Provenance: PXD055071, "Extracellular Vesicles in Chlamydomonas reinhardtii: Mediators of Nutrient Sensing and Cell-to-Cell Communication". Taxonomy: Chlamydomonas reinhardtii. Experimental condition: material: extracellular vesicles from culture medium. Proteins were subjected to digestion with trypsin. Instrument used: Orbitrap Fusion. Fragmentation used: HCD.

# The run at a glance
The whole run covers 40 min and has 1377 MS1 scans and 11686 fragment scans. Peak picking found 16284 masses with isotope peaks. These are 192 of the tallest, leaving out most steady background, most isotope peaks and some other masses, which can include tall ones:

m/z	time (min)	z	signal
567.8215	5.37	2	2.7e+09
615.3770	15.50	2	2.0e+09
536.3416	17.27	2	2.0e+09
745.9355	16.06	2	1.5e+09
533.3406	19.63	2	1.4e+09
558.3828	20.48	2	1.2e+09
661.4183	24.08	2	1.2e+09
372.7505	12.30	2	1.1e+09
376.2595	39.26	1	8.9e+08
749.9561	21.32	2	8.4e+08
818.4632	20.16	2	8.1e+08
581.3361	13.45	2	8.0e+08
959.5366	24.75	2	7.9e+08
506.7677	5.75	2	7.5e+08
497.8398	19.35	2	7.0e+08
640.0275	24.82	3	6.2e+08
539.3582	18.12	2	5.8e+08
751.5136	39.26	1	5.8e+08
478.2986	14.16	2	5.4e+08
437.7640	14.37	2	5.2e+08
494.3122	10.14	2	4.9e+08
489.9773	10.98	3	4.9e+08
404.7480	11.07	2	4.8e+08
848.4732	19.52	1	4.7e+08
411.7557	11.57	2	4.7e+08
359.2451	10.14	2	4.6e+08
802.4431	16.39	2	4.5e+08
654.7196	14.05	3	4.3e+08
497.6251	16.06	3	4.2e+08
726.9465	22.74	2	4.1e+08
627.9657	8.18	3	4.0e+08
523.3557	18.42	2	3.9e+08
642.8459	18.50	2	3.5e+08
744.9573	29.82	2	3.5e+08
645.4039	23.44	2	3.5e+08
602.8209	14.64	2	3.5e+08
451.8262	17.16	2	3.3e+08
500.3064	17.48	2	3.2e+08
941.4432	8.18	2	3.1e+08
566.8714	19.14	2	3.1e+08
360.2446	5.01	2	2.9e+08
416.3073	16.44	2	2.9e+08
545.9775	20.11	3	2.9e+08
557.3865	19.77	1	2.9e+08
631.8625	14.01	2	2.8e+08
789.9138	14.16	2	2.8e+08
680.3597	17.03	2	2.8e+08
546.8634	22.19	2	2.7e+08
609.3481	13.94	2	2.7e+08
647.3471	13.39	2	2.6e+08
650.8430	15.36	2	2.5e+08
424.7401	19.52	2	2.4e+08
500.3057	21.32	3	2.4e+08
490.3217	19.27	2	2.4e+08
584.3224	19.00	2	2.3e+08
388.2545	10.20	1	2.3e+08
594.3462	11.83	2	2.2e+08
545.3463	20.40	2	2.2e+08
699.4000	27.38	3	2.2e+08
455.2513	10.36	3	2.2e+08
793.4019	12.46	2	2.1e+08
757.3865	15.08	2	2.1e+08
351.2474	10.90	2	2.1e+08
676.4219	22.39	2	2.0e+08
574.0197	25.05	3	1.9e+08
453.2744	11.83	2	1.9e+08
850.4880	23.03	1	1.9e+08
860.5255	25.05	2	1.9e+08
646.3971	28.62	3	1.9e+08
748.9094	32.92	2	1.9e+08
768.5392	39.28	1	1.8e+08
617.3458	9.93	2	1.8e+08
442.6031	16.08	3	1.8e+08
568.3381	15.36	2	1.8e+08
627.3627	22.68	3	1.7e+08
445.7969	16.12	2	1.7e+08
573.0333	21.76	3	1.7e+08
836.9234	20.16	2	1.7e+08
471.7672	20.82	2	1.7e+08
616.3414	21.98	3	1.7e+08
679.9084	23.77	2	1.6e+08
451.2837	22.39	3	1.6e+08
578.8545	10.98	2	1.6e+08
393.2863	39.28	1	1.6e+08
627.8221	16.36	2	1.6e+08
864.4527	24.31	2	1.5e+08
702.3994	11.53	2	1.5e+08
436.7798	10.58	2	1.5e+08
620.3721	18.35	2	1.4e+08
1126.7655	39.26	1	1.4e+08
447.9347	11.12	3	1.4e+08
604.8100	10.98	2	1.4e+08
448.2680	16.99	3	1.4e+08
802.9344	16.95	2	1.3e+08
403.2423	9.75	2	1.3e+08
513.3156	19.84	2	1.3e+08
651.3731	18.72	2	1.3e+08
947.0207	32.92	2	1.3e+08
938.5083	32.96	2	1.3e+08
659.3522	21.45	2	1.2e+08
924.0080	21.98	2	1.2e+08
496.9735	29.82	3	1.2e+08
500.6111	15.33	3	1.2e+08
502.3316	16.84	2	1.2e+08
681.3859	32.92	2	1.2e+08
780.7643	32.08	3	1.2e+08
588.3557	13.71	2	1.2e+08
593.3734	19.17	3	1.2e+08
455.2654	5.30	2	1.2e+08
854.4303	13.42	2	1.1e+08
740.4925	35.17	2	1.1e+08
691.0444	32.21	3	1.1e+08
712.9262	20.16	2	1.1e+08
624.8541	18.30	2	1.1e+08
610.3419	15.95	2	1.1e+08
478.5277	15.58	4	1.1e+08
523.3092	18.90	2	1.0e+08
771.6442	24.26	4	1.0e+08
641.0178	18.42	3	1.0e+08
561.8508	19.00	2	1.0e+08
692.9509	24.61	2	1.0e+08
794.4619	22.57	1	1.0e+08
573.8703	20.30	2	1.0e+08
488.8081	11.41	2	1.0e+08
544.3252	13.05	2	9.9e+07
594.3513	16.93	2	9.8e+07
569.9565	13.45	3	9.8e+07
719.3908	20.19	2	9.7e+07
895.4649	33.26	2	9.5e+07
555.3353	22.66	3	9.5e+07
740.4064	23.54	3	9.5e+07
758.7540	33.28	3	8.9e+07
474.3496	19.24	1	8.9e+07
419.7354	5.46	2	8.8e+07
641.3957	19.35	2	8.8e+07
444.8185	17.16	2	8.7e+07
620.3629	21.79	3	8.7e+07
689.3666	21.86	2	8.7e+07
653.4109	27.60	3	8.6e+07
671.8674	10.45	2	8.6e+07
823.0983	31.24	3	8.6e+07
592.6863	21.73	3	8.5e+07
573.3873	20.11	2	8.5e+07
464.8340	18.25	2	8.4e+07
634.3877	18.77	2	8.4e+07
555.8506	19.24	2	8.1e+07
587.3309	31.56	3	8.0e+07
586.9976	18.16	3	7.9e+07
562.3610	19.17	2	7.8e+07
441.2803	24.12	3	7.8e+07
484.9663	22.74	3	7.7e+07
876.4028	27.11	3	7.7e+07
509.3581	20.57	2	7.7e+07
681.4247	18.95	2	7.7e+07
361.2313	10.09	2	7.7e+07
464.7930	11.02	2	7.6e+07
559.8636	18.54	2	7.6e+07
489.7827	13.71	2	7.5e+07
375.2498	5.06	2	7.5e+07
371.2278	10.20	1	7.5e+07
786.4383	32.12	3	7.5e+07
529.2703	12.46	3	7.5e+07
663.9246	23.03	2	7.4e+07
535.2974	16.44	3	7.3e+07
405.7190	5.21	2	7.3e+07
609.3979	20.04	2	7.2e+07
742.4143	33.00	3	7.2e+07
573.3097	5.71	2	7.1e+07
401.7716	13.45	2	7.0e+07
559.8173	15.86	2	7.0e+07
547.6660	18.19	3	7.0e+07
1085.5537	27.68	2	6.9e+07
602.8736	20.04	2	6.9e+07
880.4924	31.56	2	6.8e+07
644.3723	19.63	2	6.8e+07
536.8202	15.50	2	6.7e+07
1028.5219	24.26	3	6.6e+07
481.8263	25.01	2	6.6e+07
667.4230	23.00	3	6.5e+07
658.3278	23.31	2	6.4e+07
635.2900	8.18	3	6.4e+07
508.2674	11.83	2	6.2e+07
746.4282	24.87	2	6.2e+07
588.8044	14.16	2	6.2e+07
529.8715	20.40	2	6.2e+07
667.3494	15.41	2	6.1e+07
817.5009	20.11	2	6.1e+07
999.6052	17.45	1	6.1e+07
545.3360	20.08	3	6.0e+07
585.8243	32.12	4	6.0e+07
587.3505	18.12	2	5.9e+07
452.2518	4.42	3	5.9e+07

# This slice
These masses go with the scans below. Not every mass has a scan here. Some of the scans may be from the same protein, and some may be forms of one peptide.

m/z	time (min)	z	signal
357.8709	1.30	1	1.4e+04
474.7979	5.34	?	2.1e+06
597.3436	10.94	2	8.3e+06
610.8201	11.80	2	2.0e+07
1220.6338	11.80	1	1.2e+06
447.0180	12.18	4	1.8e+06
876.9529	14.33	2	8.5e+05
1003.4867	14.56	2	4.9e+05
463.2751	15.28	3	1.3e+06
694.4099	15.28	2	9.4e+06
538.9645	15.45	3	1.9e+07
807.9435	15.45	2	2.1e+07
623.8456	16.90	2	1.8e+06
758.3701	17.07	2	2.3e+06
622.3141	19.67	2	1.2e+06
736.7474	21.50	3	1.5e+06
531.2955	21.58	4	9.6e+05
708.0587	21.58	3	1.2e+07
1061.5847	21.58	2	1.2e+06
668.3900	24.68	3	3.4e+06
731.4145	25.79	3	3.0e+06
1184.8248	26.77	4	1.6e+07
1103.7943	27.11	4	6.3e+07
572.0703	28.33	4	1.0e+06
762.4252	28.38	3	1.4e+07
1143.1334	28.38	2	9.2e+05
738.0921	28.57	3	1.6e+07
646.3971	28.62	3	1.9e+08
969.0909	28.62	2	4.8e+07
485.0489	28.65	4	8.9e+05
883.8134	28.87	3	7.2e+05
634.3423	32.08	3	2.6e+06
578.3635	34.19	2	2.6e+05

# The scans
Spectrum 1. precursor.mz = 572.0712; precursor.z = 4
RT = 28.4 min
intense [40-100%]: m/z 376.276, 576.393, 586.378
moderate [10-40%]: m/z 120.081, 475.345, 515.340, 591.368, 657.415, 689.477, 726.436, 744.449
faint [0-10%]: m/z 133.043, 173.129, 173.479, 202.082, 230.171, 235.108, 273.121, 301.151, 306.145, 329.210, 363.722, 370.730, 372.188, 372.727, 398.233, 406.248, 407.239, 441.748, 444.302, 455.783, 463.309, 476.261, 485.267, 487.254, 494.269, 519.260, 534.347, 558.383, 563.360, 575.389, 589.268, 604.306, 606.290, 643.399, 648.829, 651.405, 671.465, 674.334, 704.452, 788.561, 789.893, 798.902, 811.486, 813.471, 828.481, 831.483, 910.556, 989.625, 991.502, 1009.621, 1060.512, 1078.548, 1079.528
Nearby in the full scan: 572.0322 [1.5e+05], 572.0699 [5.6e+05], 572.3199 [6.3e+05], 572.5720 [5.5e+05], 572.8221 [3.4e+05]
Best candidate: [TMT6plex]-TLAAASSC[Carbamidomethyl]SFASNVITVK[TMT6plex]
Certainty: secure
Other possibilities: -
Explained peaks: 120.081 is Imm-F; 133.043 is Imm-C(cam); 202.082 is int(SN); 230.171 is cleaved tag; 235.108 is int(SF); 273.121 is int(ASN); 301.151 is int(SNV); 306.145 is int(SFA); 372.188 is int(ASNV); 376.276 is y1; 444.302 is b2; 475.345 is y2; 515.340 is b3; 558.383 is y3-H2O; 576.393 is y3; 586.378 is b4; 657.415 is b5; 671.465 is y4-H2O; 689.477 is y4; 726.436 is b6-H2O; 744.449 is b6; 813.471 is b7-H2O; 831.483 is b7; 989.625 is y7; 991.502 is b8; 1078.548 is b9

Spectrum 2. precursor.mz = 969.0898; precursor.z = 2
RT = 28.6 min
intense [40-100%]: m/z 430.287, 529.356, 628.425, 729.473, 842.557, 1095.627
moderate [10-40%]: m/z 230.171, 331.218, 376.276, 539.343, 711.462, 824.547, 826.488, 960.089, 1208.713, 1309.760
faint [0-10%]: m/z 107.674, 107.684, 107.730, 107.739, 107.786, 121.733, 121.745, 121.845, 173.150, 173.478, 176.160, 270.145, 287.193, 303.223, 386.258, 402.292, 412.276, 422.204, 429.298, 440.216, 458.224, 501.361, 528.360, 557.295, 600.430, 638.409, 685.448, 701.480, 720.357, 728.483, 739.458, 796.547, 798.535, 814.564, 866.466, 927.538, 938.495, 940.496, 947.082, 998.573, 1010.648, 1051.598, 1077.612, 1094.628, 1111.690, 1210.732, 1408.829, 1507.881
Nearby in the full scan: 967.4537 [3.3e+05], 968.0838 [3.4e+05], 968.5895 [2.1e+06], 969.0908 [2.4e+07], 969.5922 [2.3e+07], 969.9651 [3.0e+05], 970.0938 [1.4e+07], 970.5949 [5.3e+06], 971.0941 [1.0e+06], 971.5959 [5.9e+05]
Best candidate: [TMT6plex]-TVVVTLPATSTVYK[TMT6plex]
Certainty: secure
Other possibilities: -
Explained peaks: 230.171 is cleaved tag; 270.145 is int(PAT); 303.223 is a1; 331.218 is b1; 376.276 is y1; 402.292 is a2; 412.276 is b2-H2O; 430.287 is b2; 458.224 is int(PATST); 501.361 is a3; 529.356 is b3; 539.343 is y2; 557.295 is int(PATSTV); 600.430 is a4; 628.425 is b4; 638.409 is y3; 701.480 is a5; 711.462 is b5-H2O; 729.473 is b5; 739.458 is y4; 814.564 is a6; 824.547 is b6-H2O; 826.488 is y5; 842.557 is b6; 927.538 is y6; 960.089 is prec-H2O^2+; 998.573 is y7; 1010.648 is b8; 1077.612 is y8-H2O; 1095.627 is y8; 1111.690 is b9; 1208.713 is y9; 1309.760 is y10; 1408.829 is y11

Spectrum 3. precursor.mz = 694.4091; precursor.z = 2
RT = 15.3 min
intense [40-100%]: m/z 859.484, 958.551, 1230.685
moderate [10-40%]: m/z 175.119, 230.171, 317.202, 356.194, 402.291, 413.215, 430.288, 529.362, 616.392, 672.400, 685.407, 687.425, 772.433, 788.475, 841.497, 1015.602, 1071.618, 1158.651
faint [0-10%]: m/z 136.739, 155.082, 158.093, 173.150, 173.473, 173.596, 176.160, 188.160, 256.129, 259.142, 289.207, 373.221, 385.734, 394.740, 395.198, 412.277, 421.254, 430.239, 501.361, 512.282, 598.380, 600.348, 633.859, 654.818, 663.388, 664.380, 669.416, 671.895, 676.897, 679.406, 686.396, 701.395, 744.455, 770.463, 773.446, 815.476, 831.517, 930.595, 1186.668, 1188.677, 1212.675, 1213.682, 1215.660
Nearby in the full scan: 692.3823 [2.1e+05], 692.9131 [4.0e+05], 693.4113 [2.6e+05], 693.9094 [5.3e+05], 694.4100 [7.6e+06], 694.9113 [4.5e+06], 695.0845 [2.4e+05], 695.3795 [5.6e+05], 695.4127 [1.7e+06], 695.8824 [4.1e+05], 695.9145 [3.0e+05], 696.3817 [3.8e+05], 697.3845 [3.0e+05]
Best candidate: [TMT6plex]-SIVSATAVGPTR
Certainty: secure
Other possibilities: -
Explained peaks: 155.082 is int(GP); 158.093 is y1-NH3; 175.119 is y1; 230.171 is cleaved tag; 256.129 is int(GPT); 259.142 is y2-NH3; 289.207 is a1; 317.202 is b1; 356.194 is y3-NH3; 373.221 is y3; 402.291 is a2; 412.277 is b2-H2O; 413.215 is y4-NH3; 430.239 is y4; 430.288 is b2; 501.361 is a3; 512.282 is y5-NH3; 598.380 is b4-H2O; 600.348 is y6; 616.392 is b4; 669.416 is b5-H2O; 685.407 is prec-H2O^2+; 687.425 is b5; 701.395 is y7; 770.463 is b6-H2O; 772.433 is y8; 788.475 is b6; 841.497 is b7-H2O; 1015.602 is b9; 1071.618 is y11

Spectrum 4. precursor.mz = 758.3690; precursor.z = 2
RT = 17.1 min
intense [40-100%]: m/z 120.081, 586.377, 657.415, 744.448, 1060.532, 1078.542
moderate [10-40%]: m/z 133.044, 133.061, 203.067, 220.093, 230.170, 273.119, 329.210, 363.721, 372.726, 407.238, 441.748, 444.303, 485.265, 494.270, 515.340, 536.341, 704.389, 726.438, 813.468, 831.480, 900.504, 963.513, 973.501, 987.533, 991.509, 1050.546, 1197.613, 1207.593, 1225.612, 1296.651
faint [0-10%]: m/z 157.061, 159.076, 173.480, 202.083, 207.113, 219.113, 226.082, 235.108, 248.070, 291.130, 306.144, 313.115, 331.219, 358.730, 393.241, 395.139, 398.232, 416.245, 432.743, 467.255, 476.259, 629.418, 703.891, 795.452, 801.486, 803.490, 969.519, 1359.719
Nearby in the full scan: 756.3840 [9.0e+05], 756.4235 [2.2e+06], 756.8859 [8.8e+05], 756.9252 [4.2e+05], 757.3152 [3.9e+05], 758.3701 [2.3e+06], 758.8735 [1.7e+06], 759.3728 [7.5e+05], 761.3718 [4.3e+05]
Against scan 1, the neutral mass is about 769.53 Da lighter. Recurring here: scan 1's b2, b3, b4, b5, b6, b7, b8 and b9. Shifted by that mass: scan 1's y7 to 220.093 (y2 here).
Best candidate: [TMT6plex]-TLAAASSC[Carbamidomethyl]SFASN
Certainty: secure
Other possibilities: -
Explained peaks: 120.081 is Imm-F; 133.044 is Imm-C(cam); 133.061 is y1; 159.076 is int(AS); 202.083 is y2-H2O; 203.067 is y2-NH3; 207.113 is int(SF-CO); 219.113 is int(FA); 220.093 is y2; 230.170 is cleaved tag; 235.108 is int(SF); 248.070 is int(SC[Carbamidomethyl]); 273.119 is y3-H2O; 291.130 is y3; 306.144 is int(SFA); 331.219 is b1; 395.139 is int(C[Carbamidomethyl]SF); 444.303 is b2; 515.340 is b3; 586.377 is b4; 629.418 is a5; 657.415 is b5; 726.438 is b6-H2O; 744.448 is b6; 803.490 is a7; 813.468 is b7-H2O; 831.480 is b7; 963.513 is a8; 973.501 is b8-H2O; 991.509 is b8; 1050.546 is a9; 1060.532 is b9-H2O; 1078.542 is b9; 1197.613 is a10; 1207.593 is b10-H2O; 1225.612 is b10; 1296.651 is b11

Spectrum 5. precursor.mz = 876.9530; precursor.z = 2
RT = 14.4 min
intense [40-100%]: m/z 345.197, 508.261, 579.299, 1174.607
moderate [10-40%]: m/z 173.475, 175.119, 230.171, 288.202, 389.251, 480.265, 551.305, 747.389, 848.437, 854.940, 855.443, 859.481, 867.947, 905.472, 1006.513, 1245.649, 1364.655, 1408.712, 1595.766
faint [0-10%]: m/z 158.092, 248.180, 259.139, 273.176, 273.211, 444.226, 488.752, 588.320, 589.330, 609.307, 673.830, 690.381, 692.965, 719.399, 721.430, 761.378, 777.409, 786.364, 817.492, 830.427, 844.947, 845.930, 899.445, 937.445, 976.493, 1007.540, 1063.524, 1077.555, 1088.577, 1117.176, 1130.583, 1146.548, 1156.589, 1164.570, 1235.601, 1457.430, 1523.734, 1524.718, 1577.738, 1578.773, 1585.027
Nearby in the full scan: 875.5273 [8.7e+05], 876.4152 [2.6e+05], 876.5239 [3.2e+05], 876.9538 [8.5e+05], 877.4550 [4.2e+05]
Best candidate: [TMT6plex]-DYAPATGASTAEITR
Certainty: secure
Other possibilities: -
Explained peaks: 158.092 is y1-NH3; 175.119 is y1; 230.171 is cleaved tag; 259.139 is y2-NH3; 345.197 is b1; 389.251 is y3; 480.265 is a2; 508.261 is b2; 551.305 is a3; 579.299 is b3; 589.330 is y5; 690.381 is y6; 747.389 is b5; 777.409 is y7; 830.427 is b6-H2O; 848.437 is b6; 867.947 is prec-H2O^2+; 976.493 is b8; 1006.513 is y10; 1063.524 is b9; 1077.555 is y11; 1156.589 is y12-H2O; 1164.570 is b10; 1174.607 is y12; 1235.601 is b11; 1245.649 is y13; 1364.655 is b12; 1408.712 is y14; 1578.773 is b14

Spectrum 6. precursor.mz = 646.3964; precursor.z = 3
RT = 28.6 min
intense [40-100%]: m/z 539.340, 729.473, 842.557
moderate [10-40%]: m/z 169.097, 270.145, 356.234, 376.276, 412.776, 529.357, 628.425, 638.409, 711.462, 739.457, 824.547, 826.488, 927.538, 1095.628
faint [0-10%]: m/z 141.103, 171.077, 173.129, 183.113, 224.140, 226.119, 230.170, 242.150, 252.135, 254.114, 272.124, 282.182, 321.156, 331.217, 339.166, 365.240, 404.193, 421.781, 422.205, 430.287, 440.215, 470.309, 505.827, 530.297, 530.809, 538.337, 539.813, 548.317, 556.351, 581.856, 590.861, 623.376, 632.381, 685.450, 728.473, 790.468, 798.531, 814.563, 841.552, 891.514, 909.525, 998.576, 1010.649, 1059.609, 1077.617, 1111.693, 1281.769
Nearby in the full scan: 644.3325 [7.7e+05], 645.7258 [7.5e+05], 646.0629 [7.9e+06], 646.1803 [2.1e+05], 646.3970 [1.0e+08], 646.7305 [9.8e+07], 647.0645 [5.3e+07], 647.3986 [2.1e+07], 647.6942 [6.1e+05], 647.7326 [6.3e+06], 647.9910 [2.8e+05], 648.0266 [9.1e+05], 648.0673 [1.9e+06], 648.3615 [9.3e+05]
Same neutral mass as scan 2, in a different charge state and at about the same time. The peaks in common include that scan's y1, y2, y3, y4, y5, y6, y7 and y8.
Best candidate: [TMT6plex]-TVVVTLPATSTVYK[TMT6plex]
Certainty: secure
Other possibilities: -
Explained peaks: 141.103 is int(PA-CO); 169.097 is int(PA); 230.170 is cleaved tag; 252.135 is int(PAT-H2O); 270.145 is int(PAT); 282.182 is int(LPA); 331.217 is b1; 376.276 is y1; 430.287 is b2; 529.357 is b3; 539.340 is y2; 548.317 is y8^2+; 628.425 is b4; 638.409 is y3; 711.462 is b5-H2O; 729.473 is b5; 739.457 is y4; 814.563 is a6; 824.547 is b6-H2O; 826.488 is y5; 842.557 is b6; 909.525 is y6-H2O; 927.538 is y6; 998.576 is y7; 1010.649 is b8; 1077.617 is y8-H2O; 1095.628 is y8; 1111.693 is b9; 1281.769 is b11-H2O

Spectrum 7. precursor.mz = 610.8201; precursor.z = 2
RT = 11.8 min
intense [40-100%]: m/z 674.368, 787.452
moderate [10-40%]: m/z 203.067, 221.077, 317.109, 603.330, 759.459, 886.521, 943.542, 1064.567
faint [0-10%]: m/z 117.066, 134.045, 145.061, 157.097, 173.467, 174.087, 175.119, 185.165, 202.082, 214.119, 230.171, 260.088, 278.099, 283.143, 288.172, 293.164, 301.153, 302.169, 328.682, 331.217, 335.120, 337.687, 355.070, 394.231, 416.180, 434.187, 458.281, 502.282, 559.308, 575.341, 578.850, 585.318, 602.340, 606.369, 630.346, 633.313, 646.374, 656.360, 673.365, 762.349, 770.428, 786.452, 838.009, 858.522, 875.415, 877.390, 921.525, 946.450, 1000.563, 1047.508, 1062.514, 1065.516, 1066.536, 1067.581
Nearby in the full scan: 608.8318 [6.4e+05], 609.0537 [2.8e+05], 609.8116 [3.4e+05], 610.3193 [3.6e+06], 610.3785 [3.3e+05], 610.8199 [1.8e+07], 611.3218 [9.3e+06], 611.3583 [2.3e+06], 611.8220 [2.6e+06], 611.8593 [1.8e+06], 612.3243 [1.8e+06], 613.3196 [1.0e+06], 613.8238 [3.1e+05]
Best candidate: [TMT6plex]-TGNTALVGGSD
Certainty: secure
Other possibilities: -
Explained peaks: 117.066 is int(GS-CO); 134.045 is y1; 145.061 is int(GS); 157.097 is int(VG); 202.082 is int(GGS); 203.067 is y2-H2O; 214.119 is int(VGG); 221.077 is y2; 230.171 is cleaved tag; 260.088 is y3-H2O; 278.099 is y3; 301.153 is int(VGGS); 317.109 is y4-H2O; 331.217 is b1; 335.120 is y4; 416.180 is y5-H2O; 434.187 is y5; 502.282 is b3; 585.318 is b4-H2O; 603.330 is b4; 646.374 is a5; 656.360 is b5-H2O; 674.368 is b5; 759.459 is a6; 770.428 is b6-NH3; 787.452 is b6; 858.522 is a7; 886.521 is b7; 943.542 is b8; 1000.563 is b9

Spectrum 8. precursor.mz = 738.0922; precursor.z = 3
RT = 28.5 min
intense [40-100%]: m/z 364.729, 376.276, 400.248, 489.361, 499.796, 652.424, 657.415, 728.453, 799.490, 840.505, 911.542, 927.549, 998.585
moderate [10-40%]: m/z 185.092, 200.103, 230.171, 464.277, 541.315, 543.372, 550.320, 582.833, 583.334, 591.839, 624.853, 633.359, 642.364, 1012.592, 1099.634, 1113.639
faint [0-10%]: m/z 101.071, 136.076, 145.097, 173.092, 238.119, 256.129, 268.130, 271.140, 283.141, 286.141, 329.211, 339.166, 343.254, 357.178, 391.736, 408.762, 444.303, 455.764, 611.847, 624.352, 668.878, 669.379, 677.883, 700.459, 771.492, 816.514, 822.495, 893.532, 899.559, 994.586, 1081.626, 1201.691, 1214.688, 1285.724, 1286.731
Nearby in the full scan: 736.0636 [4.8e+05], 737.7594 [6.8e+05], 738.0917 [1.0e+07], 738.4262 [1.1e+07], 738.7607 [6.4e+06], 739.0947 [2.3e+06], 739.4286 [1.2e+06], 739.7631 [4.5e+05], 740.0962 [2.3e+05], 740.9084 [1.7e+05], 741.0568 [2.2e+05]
Best candidate: [TMT6plex]-LTVNAAQATTTATSYLK[TMT6plex]
Certainty: secure
Other possibilities: -
Explained peaks: 101.071 is Imm-Q; 136.076 is Imm-Y; 145.097 is int(AT-CO); 173.092 is int(AT); 200.103 is int(AQ); 230.171 is cleaved tag; 271.140 is int(AAQ); 343.254 is b1; 376.276 is y1; 444.303 is b2; 489.361 is y2; 543.372 is b3; 652.424 is y3; 657.415 is b4; 700.459 is a5; 728.453 is b5; 771.492 is a6; 799.490 is b6; 822.495 is y5-H2O; 840.505 is y5; 893.532 is y6-H2O; 899.559 is a7; 911.542 is y6; 927.549 is b7; 994.586 is y7-H2O; 998.585 is b8; 1012.592 is y7; 1081.626 is b9-H2O; 1099.634 is b9; 1113.639 is y8; 1214.688 is y9; 1285.724 is y10; 1286.731 is y10 isotope

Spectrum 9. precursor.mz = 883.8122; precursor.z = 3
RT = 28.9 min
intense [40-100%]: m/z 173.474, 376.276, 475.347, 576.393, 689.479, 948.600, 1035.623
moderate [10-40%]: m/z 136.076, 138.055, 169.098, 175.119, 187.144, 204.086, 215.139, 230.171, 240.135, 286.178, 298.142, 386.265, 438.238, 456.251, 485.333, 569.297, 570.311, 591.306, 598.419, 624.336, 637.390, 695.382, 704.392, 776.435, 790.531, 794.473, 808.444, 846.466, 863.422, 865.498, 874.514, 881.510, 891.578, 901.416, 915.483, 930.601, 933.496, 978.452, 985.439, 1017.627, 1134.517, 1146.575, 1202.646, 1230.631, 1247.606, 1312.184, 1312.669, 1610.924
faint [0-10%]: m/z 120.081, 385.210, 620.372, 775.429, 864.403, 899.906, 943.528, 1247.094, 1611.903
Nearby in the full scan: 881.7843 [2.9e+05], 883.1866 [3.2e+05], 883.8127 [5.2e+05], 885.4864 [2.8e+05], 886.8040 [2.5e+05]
Best candidate: TLASTPAALTDPTC[Carbamidomethyl]TLSGTTLTVK[TMT6plex]
Certainty: probable
Other possibilities: -
Explained peaks: 169.098 is int(PA); 187.144 is a2; 215.139 is b2; 230.171 is cleaved tag; 240.135 is int(PAA); 286.178 is b3; 376.276 is y1; 456.251 is b5-H2O; 475.347 is y2; 569.297 is int(PAALTD); 576.393 is y3; 624.336 is b7-H2O; 689.479 is y4; 695.382 is b8-H2O; 790.531 is y5; 891.578 is y6; 930.601 is y7-H2O; 948.600 is y7; 1017.627 is y8-H2O; 1035.623 is y8

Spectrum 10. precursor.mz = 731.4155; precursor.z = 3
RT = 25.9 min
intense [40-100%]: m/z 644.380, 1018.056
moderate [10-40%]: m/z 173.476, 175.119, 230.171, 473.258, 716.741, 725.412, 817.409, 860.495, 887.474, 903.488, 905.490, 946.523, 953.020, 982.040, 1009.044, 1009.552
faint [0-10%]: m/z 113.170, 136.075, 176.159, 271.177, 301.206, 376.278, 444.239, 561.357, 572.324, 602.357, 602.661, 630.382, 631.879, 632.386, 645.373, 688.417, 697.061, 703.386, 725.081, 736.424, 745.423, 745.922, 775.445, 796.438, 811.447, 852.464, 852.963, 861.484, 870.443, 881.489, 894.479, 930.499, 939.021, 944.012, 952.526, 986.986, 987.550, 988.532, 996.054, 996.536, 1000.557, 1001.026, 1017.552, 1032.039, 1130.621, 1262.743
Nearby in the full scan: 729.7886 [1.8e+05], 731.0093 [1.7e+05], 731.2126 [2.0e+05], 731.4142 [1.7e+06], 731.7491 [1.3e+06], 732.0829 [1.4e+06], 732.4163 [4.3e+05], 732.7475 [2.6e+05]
Best candidate: [TMT6plex]-AGDVMNIK[TMT6plex]W[Oxidation]TNTVLR
Certainty: secure
Other possibilities: -
Explained peaks: 175.119 is y1; 230.171 is cleaved tag; 271.177 is y2-NH3; 301.206 is b1; 444.239 is y7-H2O^2+; 473.258 is b3; 572.324 is b4; 602.357 is y5; 631.879 is y8^2+; 632.386 is y8^2+ isotope; 644.380 is b8^2+; 688.417 is y9^2+; 725.412 is prec-H2O^3+; 745.423 is b9^2+; 745.922 is b9^2+ isotope; 817.409 is b6; 852.963 is b11^2+; 860.495 is y12^2+; 887.474 is y7-H2O; 894.479 is b12-H2O^2+; 903.488 is b12^2+; 905.490 is y7; 930.499 is b7; 944.012 is b13-H2O^2+; 946.523 is y14^2+; 953.020 is b13^2+; 1000.557 is b14-H2O^2+; 1009.552 is b14^2+; 1262.743 is y8

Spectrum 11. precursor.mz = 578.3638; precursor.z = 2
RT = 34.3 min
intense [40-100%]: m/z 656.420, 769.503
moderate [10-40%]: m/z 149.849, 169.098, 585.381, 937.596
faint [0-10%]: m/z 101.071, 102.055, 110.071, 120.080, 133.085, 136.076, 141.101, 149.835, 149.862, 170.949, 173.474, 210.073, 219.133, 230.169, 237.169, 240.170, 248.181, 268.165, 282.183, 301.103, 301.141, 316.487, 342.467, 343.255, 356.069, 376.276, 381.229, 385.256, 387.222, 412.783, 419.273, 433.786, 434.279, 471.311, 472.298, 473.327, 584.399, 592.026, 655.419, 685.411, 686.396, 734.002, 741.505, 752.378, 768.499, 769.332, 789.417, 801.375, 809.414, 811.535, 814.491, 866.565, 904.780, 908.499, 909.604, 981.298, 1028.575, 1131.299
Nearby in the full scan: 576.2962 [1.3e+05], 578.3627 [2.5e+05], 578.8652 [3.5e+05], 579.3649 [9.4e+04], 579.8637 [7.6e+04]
Best candidate: [TMT6plex]-LELALPAVT
Certainty: secure
Other possibilities: -
Explained peaks: 102.055 is y1-H2O; 141.101 is int(PA-CO); 169.098 is int(PA); 219.133 is y2; 230.169 is cleaved tag; 268.165 is int(PAV); 282.183 is int(ALP); 343.255 is b1; 387.222 is y4; 472.298 is b2; 585.381 is b3; 656.420 is b4; 741.505 is a5; 769.503 is b5; 909.604 is a7; 937.596 is b7

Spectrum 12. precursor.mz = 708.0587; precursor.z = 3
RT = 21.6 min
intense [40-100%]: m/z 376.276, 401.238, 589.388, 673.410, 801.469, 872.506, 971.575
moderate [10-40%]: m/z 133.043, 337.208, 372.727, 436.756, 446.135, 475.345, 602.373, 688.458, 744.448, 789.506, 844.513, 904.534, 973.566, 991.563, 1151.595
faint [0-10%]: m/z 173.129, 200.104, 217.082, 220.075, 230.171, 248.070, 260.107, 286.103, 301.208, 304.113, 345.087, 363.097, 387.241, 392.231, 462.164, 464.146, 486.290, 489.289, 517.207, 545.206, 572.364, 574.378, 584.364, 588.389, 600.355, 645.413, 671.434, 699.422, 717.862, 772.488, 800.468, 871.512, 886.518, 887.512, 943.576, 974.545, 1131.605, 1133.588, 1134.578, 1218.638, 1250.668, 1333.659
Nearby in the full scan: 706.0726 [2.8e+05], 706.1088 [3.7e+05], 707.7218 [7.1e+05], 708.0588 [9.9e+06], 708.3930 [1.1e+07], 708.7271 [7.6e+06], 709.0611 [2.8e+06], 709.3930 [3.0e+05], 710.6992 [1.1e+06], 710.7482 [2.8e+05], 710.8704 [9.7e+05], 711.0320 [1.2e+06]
Best candidate: [TMT6plex]-ASTLAAGAVC[Carbamidomethyl]SDTVNVK[TMT6plex]
Certainty: secure
Other possibilities: -
Explained peaks: 133.043 is Imm-C(cam); 200.104 is int(AAG); 217.082 is int(DT); 220.075 is int(C[Carbamidomethyl]S-CO); 230.171 is cleaved tag; 248.070 is int(C[Carbamidomethyl]S); 260.107 is int(VC[Carbamidomethyl]); 286.103 is int(SDT-H2O); 301.208 is b1; 304.113 is int(SDT); 345.087 is int(C[Carbamidomethyl]SD-H2O); 363.097 is int(C[Carbamidomethyl]SD); 376.276 is y1; 462.164 is int(VC[Carbamidomethyl]SD); 464.146 is int(C[Carbamidomethyl]SDT); 475.345 is y2; 489.289 is b3; 572.364 is y3-NH3; 574.378 is a4; 584.364 is b4-H2O; 589.388 is y3; 602.373 is b4; 645.413 is a5; 671.434 is y4-NH3; 673.410 is b5; 688.458 is y4; 744.448 is b6; 789.506 is y5; 801.469 is b7; 844.513 is a8; 872.506 is b8; 886.518 is y6-H2O; 887.512 is y6-NH3; 904.534 is y6; 943.576 is a9; 971.575 is b9; 974.545 is y7-NH3; 991.563 is y7; 1131.605 is b10; 1133.588 is y8-H2O; 1134.578 is y8-NH3; 1151.595 is y8; 1218.638 is b11; 1250.668 is y9; 1333.659 is b12

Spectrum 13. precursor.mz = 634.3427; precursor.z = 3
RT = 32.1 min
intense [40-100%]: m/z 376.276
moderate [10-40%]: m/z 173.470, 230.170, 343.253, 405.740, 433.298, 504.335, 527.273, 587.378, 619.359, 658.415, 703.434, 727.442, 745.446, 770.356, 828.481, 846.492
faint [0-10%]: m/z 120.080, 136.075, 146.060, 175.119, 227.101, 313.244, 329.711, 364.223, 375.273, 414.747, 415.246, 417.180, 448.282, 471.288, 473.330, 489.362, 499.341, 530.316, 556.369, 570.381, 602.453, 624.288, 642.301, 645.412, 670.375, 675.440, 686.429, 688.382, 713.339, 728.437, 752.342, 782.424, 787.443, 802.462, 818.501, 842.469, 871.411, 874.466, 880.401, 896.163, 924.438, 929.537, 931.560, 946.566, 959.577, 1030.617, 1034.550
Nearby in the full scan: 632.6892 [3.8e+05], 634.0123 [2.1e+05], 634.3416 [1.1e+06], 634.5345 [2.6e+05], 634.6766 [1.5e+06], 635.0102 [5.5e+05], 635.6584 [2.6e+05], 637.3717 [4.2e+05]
Best candidate: [TMT6plex]-LPFASTLATGADC[Trioxidation]K[TMT6plex]
Certainty: probable
Other possibilities: -
Explained peaks: 120.080 is Imm-F; 230.170 is cleaved tag; 343.253 is b1; 376.276 is y1; 527.273 is y2; 587.378 is b3; 624.288 is y3-H2O; 642.301 is y3; 658.415 is b4; 713.339 is y4; 727.442 is b5-H2O; 745.446 is b5; 752.342 is y5-H2O; 770.356 is y5; 818.501 is a6; 828.481 is b6-H2O; 846.492 is b6; 871.411 is y6; 924.438 is y7-H2O; 959.577 is b7; 1030.617 is b8

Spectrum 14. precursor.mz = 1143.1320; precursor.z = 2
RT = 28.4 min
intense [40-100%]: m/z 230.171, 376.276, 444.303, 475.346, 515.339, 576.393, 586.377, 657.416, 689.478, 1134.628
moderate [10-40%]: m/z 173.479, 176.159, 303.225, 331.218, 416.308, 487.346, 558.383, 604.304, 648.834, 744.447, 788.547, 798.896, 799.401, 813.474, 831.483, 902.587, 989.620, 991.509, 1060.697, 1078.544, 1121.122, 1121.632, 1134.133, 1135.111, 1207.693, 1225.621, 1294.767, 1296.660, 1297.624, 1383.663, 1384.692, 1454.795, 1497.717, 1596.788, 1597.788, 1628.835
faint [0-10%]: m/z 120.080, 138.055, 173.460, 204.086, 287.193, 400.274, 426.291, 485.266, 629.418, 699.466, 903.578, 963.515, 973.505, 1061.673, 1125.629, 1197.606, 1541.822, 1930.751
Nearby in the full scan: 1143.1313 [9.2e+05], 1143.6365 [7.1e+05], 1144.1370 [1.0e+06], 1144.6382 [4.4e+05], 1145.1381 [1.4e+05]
The same neutral mass as scan 1, at another charge and at about the same time. Recurring here: that scan's b7, b8, b9, y1, y2, y3, y4 and y7.
Best candidate: [TMT6plex]-TLAAASSC[Carbamidomethyl]SFASNVITVK[TMT6plex]
Certainty: secure
Other possibilities: -
Explained peaks: 120.080 is Imm-F; 230.171 is cleaved tag; 303.225 is a1; 331.218 is b1; 376.276 is y1; 416.308 is a2; 426.291 is b2-H2O; 444.303 is b2; 475.346 is y2; 487.346 is a3; 515.339 is b3; 558.383 is y3-H2O; 576.393 is y3; 586.377 is b4; 629.418 is a5; 657.416 is b5; 689.478 is y4; 744.447 is b6; 788.547 is y5; 813.474 is b7-H2O; 831.483 is b7; 902.587 is y6; 963.515 is a8; 973.505 is b8-H2O; 989.620 is y7; 991.509 is b8; 1078.544 is b9; 1134.133 is prec-H2O^2+; 1134.628 is prec-NH3^2+; 1225.621 is b10; 1294.767 is y10; 1296.660 is b11; 1383.663 is b12; 1454.795 is y11; 1497.717 is b13; 1541.822 is y12; 1596.788 is b14; 1597.788 is b14 isotope; 1628.835 is y13

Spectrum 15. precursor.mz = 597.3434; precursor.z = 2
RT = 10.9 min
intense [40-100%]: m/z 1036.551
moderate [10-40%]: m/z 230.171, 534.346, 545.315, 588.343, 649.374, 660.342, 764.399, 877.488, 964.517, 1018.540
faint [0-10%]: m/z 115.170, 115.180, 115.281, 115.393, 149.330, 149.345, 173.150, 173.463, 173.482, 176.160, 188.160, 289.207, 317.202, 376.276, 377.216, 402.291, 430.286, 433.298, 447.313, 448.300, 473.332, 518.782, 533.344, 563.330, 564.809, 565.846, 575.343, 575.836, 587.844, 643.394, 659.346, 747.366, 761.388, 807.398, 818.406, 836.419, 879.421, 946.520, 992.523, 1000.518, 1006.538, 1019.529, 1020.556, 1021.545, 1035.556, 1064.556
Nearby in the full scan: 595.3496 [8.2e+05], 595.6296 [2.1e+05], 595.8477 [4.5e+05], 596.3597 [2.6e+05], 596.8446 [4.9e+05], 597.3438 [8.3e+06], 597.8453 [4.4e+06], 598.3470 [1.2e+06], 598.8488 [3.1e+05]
Best candidate: [TMT6plex]-SLDDTGK[TMT6plex]
Certainty: secure
Other possibilities: -
Explained peaks: 230.171 is cleaved tag; 289.207 is a1; 317.202 is b1; 376.276 is y1; 402.291 is a2; 430.286 is b2; 433.298 is y2; 534.346 is y3; 545.315 is b3; 588.343 is prec-H2O^2+; 649.374 is y4; 660.342 is b4; 747.366 is y5-NH3; 761.388 is b5; 764.399 is y5; 818.406 is b6; 877.488 is y6

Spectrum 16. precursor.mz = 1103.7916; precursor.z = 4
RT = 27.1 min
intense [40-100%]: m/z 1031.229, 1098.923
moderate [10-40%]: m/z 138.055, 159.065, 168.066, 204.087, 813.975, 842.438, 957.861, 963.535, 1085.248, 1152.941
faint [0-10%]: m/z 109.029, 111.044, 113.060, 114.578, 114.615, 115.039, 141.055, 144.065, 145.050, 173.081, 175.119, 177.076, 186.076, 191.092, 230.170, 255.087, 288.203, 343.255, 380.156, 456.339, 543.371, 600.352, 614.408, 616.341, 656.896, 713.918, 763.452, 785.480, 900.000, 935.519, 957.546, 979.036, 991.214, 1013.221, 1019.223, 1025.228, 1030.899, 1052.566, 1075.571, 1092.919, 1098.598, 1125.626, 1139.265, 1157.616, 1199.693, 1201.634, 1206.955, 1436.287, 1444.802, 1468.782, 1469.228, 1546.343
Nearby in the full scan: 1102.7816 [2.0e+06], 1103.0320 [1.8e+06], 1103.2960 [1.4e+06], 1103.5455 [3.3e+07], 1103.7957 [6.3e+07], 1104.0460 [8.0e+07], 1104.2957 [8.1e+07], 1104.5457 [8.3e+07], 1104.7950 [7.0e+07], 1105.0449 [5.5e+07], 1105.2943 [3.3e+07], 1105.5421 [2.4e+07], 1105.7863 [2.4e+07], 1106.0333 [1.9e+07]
Best candidate: [TMT6plex]-LLSAGN[Glycan:HexNAc2Hex6Fuc1]FSAGDTVNIK[TMT6plex]PQQAELR
Certainty: probable
Other possibilities: -
Explained peaks: 138.055 is HexNAc fragment; 144.065 is HexNAc fragment; 168.066 is HexNAc-2H2O; 175.119 is y1; 186.076 is HexNAc-H2O; 204.087 is HexNAc; 230.170 is cleaved tag; 288.203 is y2; 343.255 is b1; 456.339 is b2; 543.371 is b3; 614.408 is b4; 616.341 is y5; 785.480 is b6; 1030.899 is Y1^3+; 1098.598 is Y2^3+

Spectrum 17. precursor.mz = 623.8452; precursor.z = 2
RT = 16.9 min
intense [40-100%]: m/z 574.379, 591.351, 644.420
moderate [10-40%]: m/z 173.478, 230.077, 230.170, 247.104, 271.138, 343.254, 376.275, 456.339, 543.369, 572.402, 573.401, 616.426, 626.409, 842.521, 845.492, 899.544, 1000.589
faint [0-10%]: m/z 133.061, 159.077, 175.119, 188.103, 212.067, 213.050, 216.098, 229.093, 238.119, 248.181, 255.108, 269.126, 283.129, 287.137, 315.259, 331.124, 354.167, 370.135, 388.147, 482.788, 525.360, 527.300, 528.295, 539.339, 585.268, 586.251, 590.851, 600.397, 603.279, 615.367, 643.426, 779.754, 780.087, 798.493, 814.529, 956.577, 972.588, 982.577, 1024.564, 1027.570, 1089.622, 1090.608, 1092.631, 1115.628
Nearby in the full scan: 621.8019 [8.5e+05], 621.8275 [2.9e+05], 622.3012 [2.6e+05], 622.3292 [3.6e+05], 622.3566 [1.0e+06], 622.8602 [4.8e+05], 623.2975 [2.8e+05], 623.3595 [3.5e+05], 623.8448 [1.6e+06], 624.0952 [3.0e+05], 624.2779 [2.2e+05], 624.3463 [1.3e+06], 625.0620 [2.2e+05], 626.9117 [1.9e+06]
Best candidate: [TMT6plex]-LISTPTGTNN
Certainty: secure
Other possibilities: -
Explained peaks: 133.061 is y1; 159.077 is int(TG); 188.103 is int(TN-CO); 216.098 is int(TN); 229.093 is y2-H2O; 230.077 is y2-NH3; 230.170 is cleaved tag; 247.104 is y2; 315.259 is a1; 331.124 is y3-NH3; 343.254 is b1; 388.147 is y4-NH3; 456.339 is b2; 525.360 is b3-H2O; 543.369 is b3; 585.268 is y6-H2O; 586.251 is y6-NH3; 603.279 is y6; 616.426 is a4; 626.409 is b4-H2O; 644.420 is b4; 814.529 is a6; 842.521 is b6; 899.544 is b7; 972.588 is a8; 982.577 is b8-H2O; 1000.589 is b8

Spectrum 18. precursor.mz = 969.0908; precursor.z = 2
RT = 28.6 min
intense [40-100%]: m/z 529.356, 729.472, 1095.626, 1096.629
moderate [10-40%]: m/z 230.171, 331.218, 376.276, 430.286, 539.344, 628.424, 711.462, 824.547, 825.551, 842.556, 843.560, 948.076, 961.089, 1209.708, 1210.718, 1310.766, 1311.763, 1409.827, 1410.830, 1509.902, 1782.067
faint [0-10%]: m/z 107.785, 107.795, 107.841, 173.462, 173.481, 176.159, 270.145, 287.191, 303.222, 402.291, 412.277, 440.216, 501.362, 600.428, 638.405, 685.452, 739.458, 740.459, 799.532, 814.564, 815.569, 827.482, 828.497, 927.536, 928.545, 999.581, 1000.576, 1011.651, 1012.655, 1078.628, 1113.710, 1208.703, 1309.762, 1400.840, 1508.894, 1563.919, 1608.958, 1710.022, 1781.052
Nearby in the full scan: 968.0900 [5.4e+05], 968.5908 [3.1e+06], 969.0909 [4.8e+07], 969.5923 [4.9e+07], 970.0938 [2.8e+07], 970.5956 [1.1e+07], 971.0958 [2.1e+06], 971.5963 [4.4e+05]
Same neutral mass as scan 6, at another charge and at about the same time. Recurring here: that scan's b5, b6, y1, y2, y3, y4, y6 and y8.
Best candidate: [TMT6plex]-TVVVTLPATSTVYK[TMT6plex]
Certainty: secure
Other possibilities: -
Explained peaks: 230.171 is cleaved tag; 270.145 is int(PAT); 303.222 is a1; 331.218 is b1; 376.276 is y1; 402.291 is a2; 412.277 is b2-H2O; 430.286 is b2; 501.362 is a3; 529.356 is b3; 539.344 is y2; 600.428 is a4; 628.424 is b4; 638.405 is y3; 711.462 is b5-H2O; 729.472 is b5; 739.458 is y4; 814.564 is a6; 824.547 is b6-H2O; 842.556 is b6; 927.536 is y6; 1095.626 is y8; 1208.703 is y9; 1309.762 is y10

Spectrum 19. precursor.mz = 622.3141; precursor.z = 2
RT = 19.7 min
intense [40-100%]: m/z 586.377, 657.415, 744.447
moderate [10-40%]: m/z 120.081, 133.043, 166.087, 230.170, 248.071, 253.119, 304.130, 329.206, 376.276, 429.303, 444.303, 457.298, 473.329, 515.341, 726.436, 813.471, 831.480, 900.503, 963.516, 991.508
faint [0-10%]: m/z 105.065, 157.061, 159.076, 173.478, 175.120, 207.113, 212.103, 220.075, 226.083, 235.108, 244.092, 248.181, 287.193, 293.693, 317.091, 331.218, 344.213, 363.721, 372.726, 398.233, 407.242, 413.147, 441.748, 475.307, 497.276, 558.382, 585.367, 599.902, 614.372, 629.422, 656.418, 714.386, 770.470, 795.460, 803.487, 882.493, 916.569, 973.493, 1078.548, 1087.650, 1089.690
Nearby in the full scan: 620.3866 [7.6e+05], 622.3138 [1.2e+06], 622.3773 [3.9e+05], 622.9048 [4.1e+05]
Against scan 4, the neutral mass is about 272.11 Da lighter. Shared peaks include scan 4's b2, b3, b4, b5, b6, b7, b8 and b9.
Best candidate: [TMT6plex]-TLAAASSC[Carbamidomethyl]SF
Certainty: secure
Other possibilities: -
Explained peaks: 120.081 is Imm-F; 133.043 is Imm-C(cam); 159.076 is int(AS); 166.087 is y1; 220.075 is int(SC[Carbamidomethyl]-CO); 230.170 is cleaved tag; 235.108 is y2-H2O; 248.071 is int(SC[Carbamidomethyl]); 253.119 is y2; 331.218 is b1; 413.147 is y3; 444.303 is b2; 515.341 is b3; 558.382 is a4; 586.377 is b4; 629.422 is a5; 657.415 is b5; 726.436 is b6-H2O; 744.447 is b6; 803.487 is a7; 813.471 is b7-H2O; 831.480 is b7; 963.516 is a8; 973.493 is b8-H2O; 991.508 is b8; 1078.548 is b9

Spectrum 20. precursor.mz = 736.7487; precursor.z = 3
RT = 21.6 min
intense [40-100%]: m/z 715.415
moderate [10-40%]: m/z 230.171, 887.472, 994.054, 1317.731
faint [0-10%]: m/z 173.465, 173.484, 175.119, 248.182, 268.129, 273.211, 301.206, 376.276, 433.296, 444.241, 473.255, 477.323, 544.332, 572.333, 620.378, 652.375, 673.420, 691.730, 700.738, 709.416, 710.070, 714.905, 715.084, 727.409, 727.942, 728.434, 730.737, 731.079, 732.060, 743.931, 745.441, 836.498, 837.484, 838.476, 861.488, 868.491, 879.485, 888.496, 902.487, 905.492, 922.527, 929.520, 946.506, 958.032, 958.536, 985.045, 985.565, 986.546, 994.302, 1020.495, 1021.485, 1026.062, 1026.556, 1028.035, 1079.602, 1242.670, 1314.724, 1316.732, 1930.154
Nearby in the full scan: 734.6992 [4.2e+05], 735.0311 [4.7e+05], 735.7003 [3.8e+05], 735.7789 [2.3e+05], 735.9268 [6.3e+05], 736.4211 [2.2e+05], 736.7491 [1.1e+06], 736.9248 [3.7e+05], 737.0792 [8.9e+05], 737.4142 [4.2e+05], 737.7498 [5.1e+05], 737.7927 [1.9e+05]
Best candidate: [TMT6plex]-AGDVM[Oxidation]NIK[TMT6plex]W[Oxidation]TNTVLR
Certainty: outside chance
Other possibilities: -
Explained peaks: 175.119 is y1; 230.171 is cleaved tag; 273.211 is a1; 301.206 is b1; 444.241 is y7-H2O^2+; 473.255 is b3; 544.332 is a4; 572.333 is b4; 652.375 is b8^2+; 715.415 is prec-CH4SO^3+; 730.737 is prec-H2O^3+; 731.079 is prec-NH3^3+; 745.441 is y10^2+; 868.491 is y12^2+; 887.472 is y7-H2O; 902.487 is b12-H2O^2+; 905.492 is y7

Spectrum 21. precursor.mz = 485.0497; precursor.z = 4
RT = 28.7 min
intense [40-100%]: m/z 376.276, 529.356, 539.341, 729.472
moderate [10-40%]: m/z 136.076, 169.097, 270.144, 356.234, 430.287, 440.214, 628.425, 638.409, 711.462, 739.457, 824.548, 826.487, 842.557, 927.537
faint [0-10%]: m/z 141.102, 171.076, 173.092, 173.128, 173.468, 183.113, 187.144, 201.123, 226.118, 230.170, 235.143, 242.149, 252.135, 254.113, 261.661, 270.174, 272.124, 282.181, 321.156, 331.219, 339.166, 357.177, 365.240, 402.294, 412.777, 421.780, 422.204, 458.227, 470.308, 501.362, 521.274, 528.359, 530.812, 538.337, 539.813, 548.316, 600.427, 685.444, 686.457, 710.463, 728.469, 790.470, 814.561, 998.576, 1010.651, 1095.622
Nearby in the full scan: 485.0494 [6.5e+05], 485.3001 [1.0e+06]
Same neutral mass as scan 6, at another charge and at about the same time. Shared peaks include scan 6's y2, y3, y4, y5, y6, y7, y8 and y8^2+.
Best candidate: [TMT6plex]-TVVVTLPATSTVYK[TMT6plex]
Certainty: secure
Other possibilities: -
Explained peaks: 136.076 is Imm-Y; 141.102 is int(PA-CO); 169.097 is int(PA); 173.092 is int(AT); 173.128 is int(VT-CO); 183.113 is int(VT-H2O); 201.123 is int(VT); 230.170 is cleaved tag; 252.135 is int(PAT-H2O); 261.661 is y2-NH3^2+; 270.144 is int(PAT); 270.174 is y2^2+; 282.181 is int(LPA); 331.219 is b1; 357.177 is int(PATS); 376.276 is y1; 402.294 is a2; 430.287 is b2; 458.227 is int(PATST); 501.362 is a3; 529.356 is b3; 539.341 is y2; 548.316 is y8^2+; 600.427 is a4; 628.425 is b4; 638.409 is y3; 711.462 is b5-H2O; 729.472 is b5; 739.457 is y4; 814.561 is a6; 824.548 is b6-H2O; 826.487 is y5; 842.557 is b6; 927.537 is y6; 998.576 is y7; 1010.651 is b8; 1095.622 is y8

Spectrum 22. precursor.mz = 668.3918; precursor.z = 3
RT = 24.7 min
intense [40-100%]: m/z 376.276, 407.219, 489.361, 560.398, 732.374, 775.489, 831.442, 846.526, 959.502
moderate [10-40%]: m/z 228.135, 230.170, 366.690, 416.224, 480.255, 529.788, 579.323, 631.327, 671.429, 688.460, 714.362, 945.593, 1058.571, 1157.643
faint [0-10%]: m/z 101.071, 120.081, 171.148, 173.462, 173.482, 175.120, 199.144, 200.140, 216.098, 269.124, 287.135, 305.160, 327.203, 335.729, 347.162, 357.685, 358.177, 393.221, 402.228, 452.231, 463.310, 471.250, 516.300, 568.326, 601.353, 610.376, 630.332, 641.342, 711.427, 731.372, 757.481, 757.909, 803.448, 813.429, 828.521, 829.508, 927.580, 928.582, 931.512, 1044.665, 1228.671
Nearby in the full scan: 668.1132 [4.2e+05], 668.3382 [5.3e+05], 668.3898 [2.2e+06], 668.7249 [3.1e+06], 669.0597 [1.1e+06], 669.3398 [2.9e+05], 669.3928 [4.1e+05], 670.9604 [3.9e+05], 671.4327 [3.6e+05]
Best candidate: [TMT6plex]-QSADTVQVVASQALK[TMT6plex]
Certainty: secure
Other possibilities: -
Explained peaks: 101.071 is Imm-Q; 171.148 is int(VV-CO); 199.144 is int(VV); 200.140 is int(VQ-CO); 216.098 is int(SQ); 228.135 is int(VQ); 230.170 is cleaved tag; 269.124 is int(ASQ-H2O); 287.135 is int(ASQ); 327.203 is int(VQV); 376.276 is y1; 489.361 is y2; 516.300 is b3; 560.398 is y3; 631.327 is b4; 671.429 is y4-NH3; 688.460 is y4; 714.362 is b5-H2O; 732.374 is b5; 757.481 is y5-H2O; 775.489 is y5; 803.448 is a6; 813.429 is b6-H2O; 828.521 is y6-H2O; 829.508 is y6-NH3; 831.442 is b6; 846.526 is y6; 927.580 is y7-H2O; 928.582 is y7-H2O isotope; 931.512 is a7; 945.593 is y7; 959.502 is b7; 1044.665 is y8; 1058.571 is b8; 1157.643 is b9; 1228.671 is b10

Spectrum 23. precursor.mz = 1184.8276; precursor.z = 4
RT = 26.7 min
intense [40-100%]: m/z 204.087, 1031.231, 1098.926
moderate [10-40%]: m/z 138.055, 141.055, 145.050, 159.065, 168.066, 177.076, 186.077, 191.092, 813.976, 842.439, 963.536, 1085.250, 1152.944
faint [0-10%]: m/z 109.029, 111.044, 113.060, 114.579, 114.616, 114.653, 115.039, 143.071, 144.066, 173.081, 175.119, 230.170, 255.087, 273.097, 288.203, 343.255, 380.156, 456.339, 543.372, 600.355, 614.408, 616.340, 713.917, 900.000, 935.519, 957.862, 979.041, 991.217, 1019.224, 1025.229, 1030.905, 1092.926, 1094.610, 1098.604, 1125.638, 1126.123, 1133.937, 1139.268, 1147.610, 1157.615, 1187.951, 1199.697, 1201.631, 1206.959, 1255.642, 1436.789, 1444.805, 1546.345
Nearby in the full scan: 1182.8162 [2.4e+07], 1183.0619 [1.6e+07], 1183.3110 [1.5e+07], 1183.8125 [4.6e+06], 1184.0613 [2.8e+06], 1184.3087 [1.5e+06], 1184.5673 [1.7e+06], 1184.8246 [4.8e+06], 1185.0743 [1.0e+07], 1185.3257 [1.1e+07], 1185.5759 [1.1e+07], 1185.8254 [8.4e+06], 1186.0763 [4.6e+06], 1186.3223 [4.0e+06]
Best candidate: [TMT6plex]-LLSAGNFSAGDTVNIK[TMT6plex]PQQAELR with an N-glycan of about 1849 Da, composition not settled
Certainty: probable
Other possibilities: -
Explained peaks: 138.055 is HexNAc fragment; 144.066 is HexNAc fragment; 168.066 is HexNAc-2H2O; 175.119 is y1; 186.077 is HexNAc-H2O; 204.087 is HexNAc; 230.170 is cleaved tag; 288.203 is y2; 343.255 is b1; 456.339 is b2; 543.372 is b3; 614.408 is b4; 616.340 is y5; 1030.905 is Y1^3+; 1098.604 is Y2^3+

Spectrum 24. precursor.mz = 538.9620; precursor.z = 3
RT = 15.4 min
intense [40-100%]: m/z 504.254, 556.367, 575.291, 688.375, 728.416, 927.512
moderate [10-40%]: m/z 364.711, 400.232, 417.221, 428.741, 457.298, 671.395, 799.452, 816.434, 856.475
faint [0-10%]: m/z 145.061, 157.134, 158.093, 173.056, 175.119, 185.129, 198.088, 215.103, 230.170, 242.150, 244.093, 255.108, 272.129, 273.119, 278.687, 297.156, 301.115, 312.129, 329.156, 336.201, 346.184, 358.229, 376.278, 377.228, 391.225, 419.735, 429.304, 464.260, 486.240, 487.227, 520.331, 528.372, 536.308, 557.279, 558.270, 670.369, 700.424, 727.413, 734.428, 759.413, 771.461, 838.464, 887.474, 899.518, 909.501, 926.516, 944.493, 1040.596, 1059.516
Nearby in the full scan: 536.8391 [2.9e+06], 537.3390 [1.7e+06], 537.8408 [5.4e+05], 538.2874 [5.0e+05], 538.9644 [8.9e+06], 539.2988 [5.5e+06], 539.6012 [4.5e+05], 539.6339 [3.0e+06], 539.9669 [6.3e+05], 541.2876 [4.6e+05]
Best candidate: [TMT6plex]-AGVVN[Deamidated]GAGAIASAGNR
Certainty: secure
Other possibilities: -
Explained peaks: 145.061 is int(N[Deamidated]G-CO); 157.134 is int(AI-CO); 158.093 is y1-NH3; 173.056 is int(N[Deamidated]G); 175.119 is y1; 185.129 is int(AI); 215.103 is int(VN[Deamidated]); 230.170 is cleaved tag; 242.150 is int(GAI); 244.093 is int(N[Deamidated]GA); 301.115 is int(N[Deamidated]GAG); 329.156 is y3-NH3; 346.184 is y3; 358.229 is b2; 417.221 is y4; 429.304 is a3; 457.298 is b3; 486.240 is y5-H2O; 487.227 is y5-NH3; 504.254 is y5; 528.372 is a4; 556.367 is b4; 557.279 is y6-H2O; 558.270 is y6-NH3; 575.291 is y6; 670.369 is y7-H2O; 671.395 is b5; 688.375 is y7; 700.424 is a6; 728.416 is b6; 759.413 is y8; 771.461 is a7; 799.452 is b7; 816.434 is y9; 838.464 is b8-H2O; 856.475 is b8; 887.474 is y10; 899.518 is a9; 909.501 is b9-H2O; 927.512 is b9; 944.493 is y11; 1040.596 is b10; 1059.516 is y12

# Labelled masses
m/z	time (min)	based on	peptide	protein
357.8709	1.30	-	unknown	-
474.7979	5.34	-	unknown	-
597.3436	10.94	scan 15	[TMT6plex]-SLDDTGK[TMT6plex]	Uncharacterized protein (A0A2K3CNK7)
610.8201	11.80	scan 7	[TMT6plex]-TGNTALVGGSD	Uncharacterized protein (A0A2K3CNK7)
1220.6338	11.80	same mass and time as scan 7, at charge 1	[TMT6plex]-TGNTALVGGSD	Uncharacterized protein (A0A2K3CNK7)
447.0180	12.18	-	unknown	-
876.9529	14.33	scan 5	[TMT6plex]-DYAPATGASTAEITR	Uncharacterized protein (A0A2K3CNK7)
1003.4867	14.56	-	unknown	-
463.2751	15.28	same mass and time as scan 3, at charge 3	[TMT6plex]-SIVSATAVGPTR	Uncharacterized protein (A0A2K3CNK7)
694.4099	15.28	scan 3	[TMT6plex]-SIVSATAVGPTR	Uncharacterized protein (A0A2K3CNK7)
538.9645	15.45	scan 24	[TMT6plex]-AGVVN[Deamidated]GAGAIASAGNR	Uncharacterized protein (A0A2K3CNK7)
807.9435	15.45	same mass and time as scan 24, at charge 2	[TMT6plex]-AGVVN[Deamidated]GAGAIASAGNR	Uncharacterized protein (A0A2K3CNK7)
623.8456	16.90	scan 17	[TMT6plex]-LISTPTGTNN	Uncharacterized protein (A0A2K3CNK7)
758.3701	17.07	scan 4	[TMT6plex]-TLAAASSC[Carbamidomethyl]SFASN	Uncharacterized protein (A0A2K3CNK7)
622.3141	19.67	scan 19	[TMT6plex]-TLAAASSC[Carbamidomethyl]SF	Uncharacterized protein (A0A2K3CNK7)
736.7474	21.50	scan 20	[TMT6plex]-AGDVM[Oxidation]NIK[TMT6plex]W[Oxidation]TNTVLR (only a guess)	Uncharacterized protein (A0A2K3CNK7), if the peptide is right
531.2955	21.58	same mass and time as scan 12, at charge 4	[TMT6plex]-ASTLAAGAVC[Carbamidomethyl]SDTVNVK[TMT6plex]	Uncharacterized protein (A0A2K3CNK7)
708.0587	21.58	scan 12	[TMT6plex]-ASTLAAGAVC[Carbamidomethyl]SDTVNVK[TMT6plex]	Uncharacterized protein (A0A2K3CNK7)
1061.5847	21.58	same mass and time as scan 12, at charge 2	[TMT6plex]-ASTLAAGAVC[Carbamidomethyl]SDTVNVK[TMT6plex]	Uncharacterized protein (A0A2K3CNK7)
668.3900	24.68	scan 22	[TMT6plex]-QSADTVQVVASQALK[TMT6plex]	Uncharacterized protein (A0A2K3CNK7)
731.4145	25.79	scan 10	[TMT6plex]-AGDVMNIK[TMT6plex]W[Oxidation]TNTVLR	Uncharacterized protein (A0A2K3CNK7)
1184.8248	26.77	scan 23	[TMT6plex]-LLSAGNFSAGDTVNIK[TMT6plex]PQQAELR carrying about 1849 Da of N-glycan of unsettled composition	Uncharacterized protein (A0A2K3CNK7)
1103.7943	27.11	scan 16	[TMT6plex]-LLSAGN[Glycan:HexNAc2Hex6Fuc1]FSAGDTVNIK[TMT6plex]PQQAELR	Uncharacterized protein (A0A2K3CNK7)
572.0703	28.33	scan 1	[TMT6plex]-TLAAASSC[Carbamidomethyl]SFASNVITVK[TMT6plex]	Uncharacterized protein (A0A2K3CNK7)
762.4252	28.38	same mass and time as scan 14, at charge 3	[TMT6plex]-TLAAASSC[Carbamidomethyl]SFASNVITVK[TMT6plex]	Uncharacterized protein (A0A2K3CNK7)
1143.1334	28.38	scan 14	[TMT6plex]-TLAAASSC[Carbamidomethyl]SFASNVITVK[TMT6plex]	Uncharacterized protein (A0A2K3CNK7)
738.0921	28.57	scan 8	[TMT6plex]-LTVNAAQATTTATSYLK[TMT6plex]	Uncharacterized protein (A0A2K3CNK7)
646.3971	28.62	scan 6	[TMT6plex]-TVVVTLPATSTVYK[TMT6plex]	Uncharacterized protein (A0A2K3CNK7)
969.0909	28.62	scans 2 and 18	[TMT6plex]-TVVVTLPATSTVYK[TMT6plex]	Uncharacterized protein (A0A2K3CNK7)
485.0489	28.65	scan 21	[TMT6plex]-TVVVTLPATSTVYK[TMT6plex]	Uncharacterized protein (A0A2K3CNK7)
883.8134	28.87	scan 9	TLASTPAALTDPTC[Carbamidomethyl]TLSGTTLTVK[TMT6plex]	Uncharacterized protein (A0A2K3CNK7)
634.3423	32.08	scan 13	[TMT6plex]-LPFASTLATGADC[Trioxidation]K[TMT6plex]	Uncharacterized protein (A0A2K3CNK7)
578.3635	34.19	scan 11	[TMT6plex]-LELALPAVT	Uncharacterized protein (A0A2K3CNK7)

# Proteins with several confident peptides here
- Scans 1, 2, 3, 4, 5, 6, 7, 8, 9, 10, 11, 12, 13, 14, 15, 16, 17, 18, 19, 21, 22, 23 and 24: 18 peptides of Uncharacterized protein (CHLRE_18g750047v5, A0A2K3CNK7). These scans cover residues 1873-1889, 2011-2020, 2076-2089, 2352-2368, 2636-2656, 2678-2684, 2695-2709, 2777-2792, 3008-3022, 3042-3065, 3165-3182, 3551-3561, 3766-3780, 3867-3889 and 3928-3941 of its 4534 residues. Scan 20 may belong here too.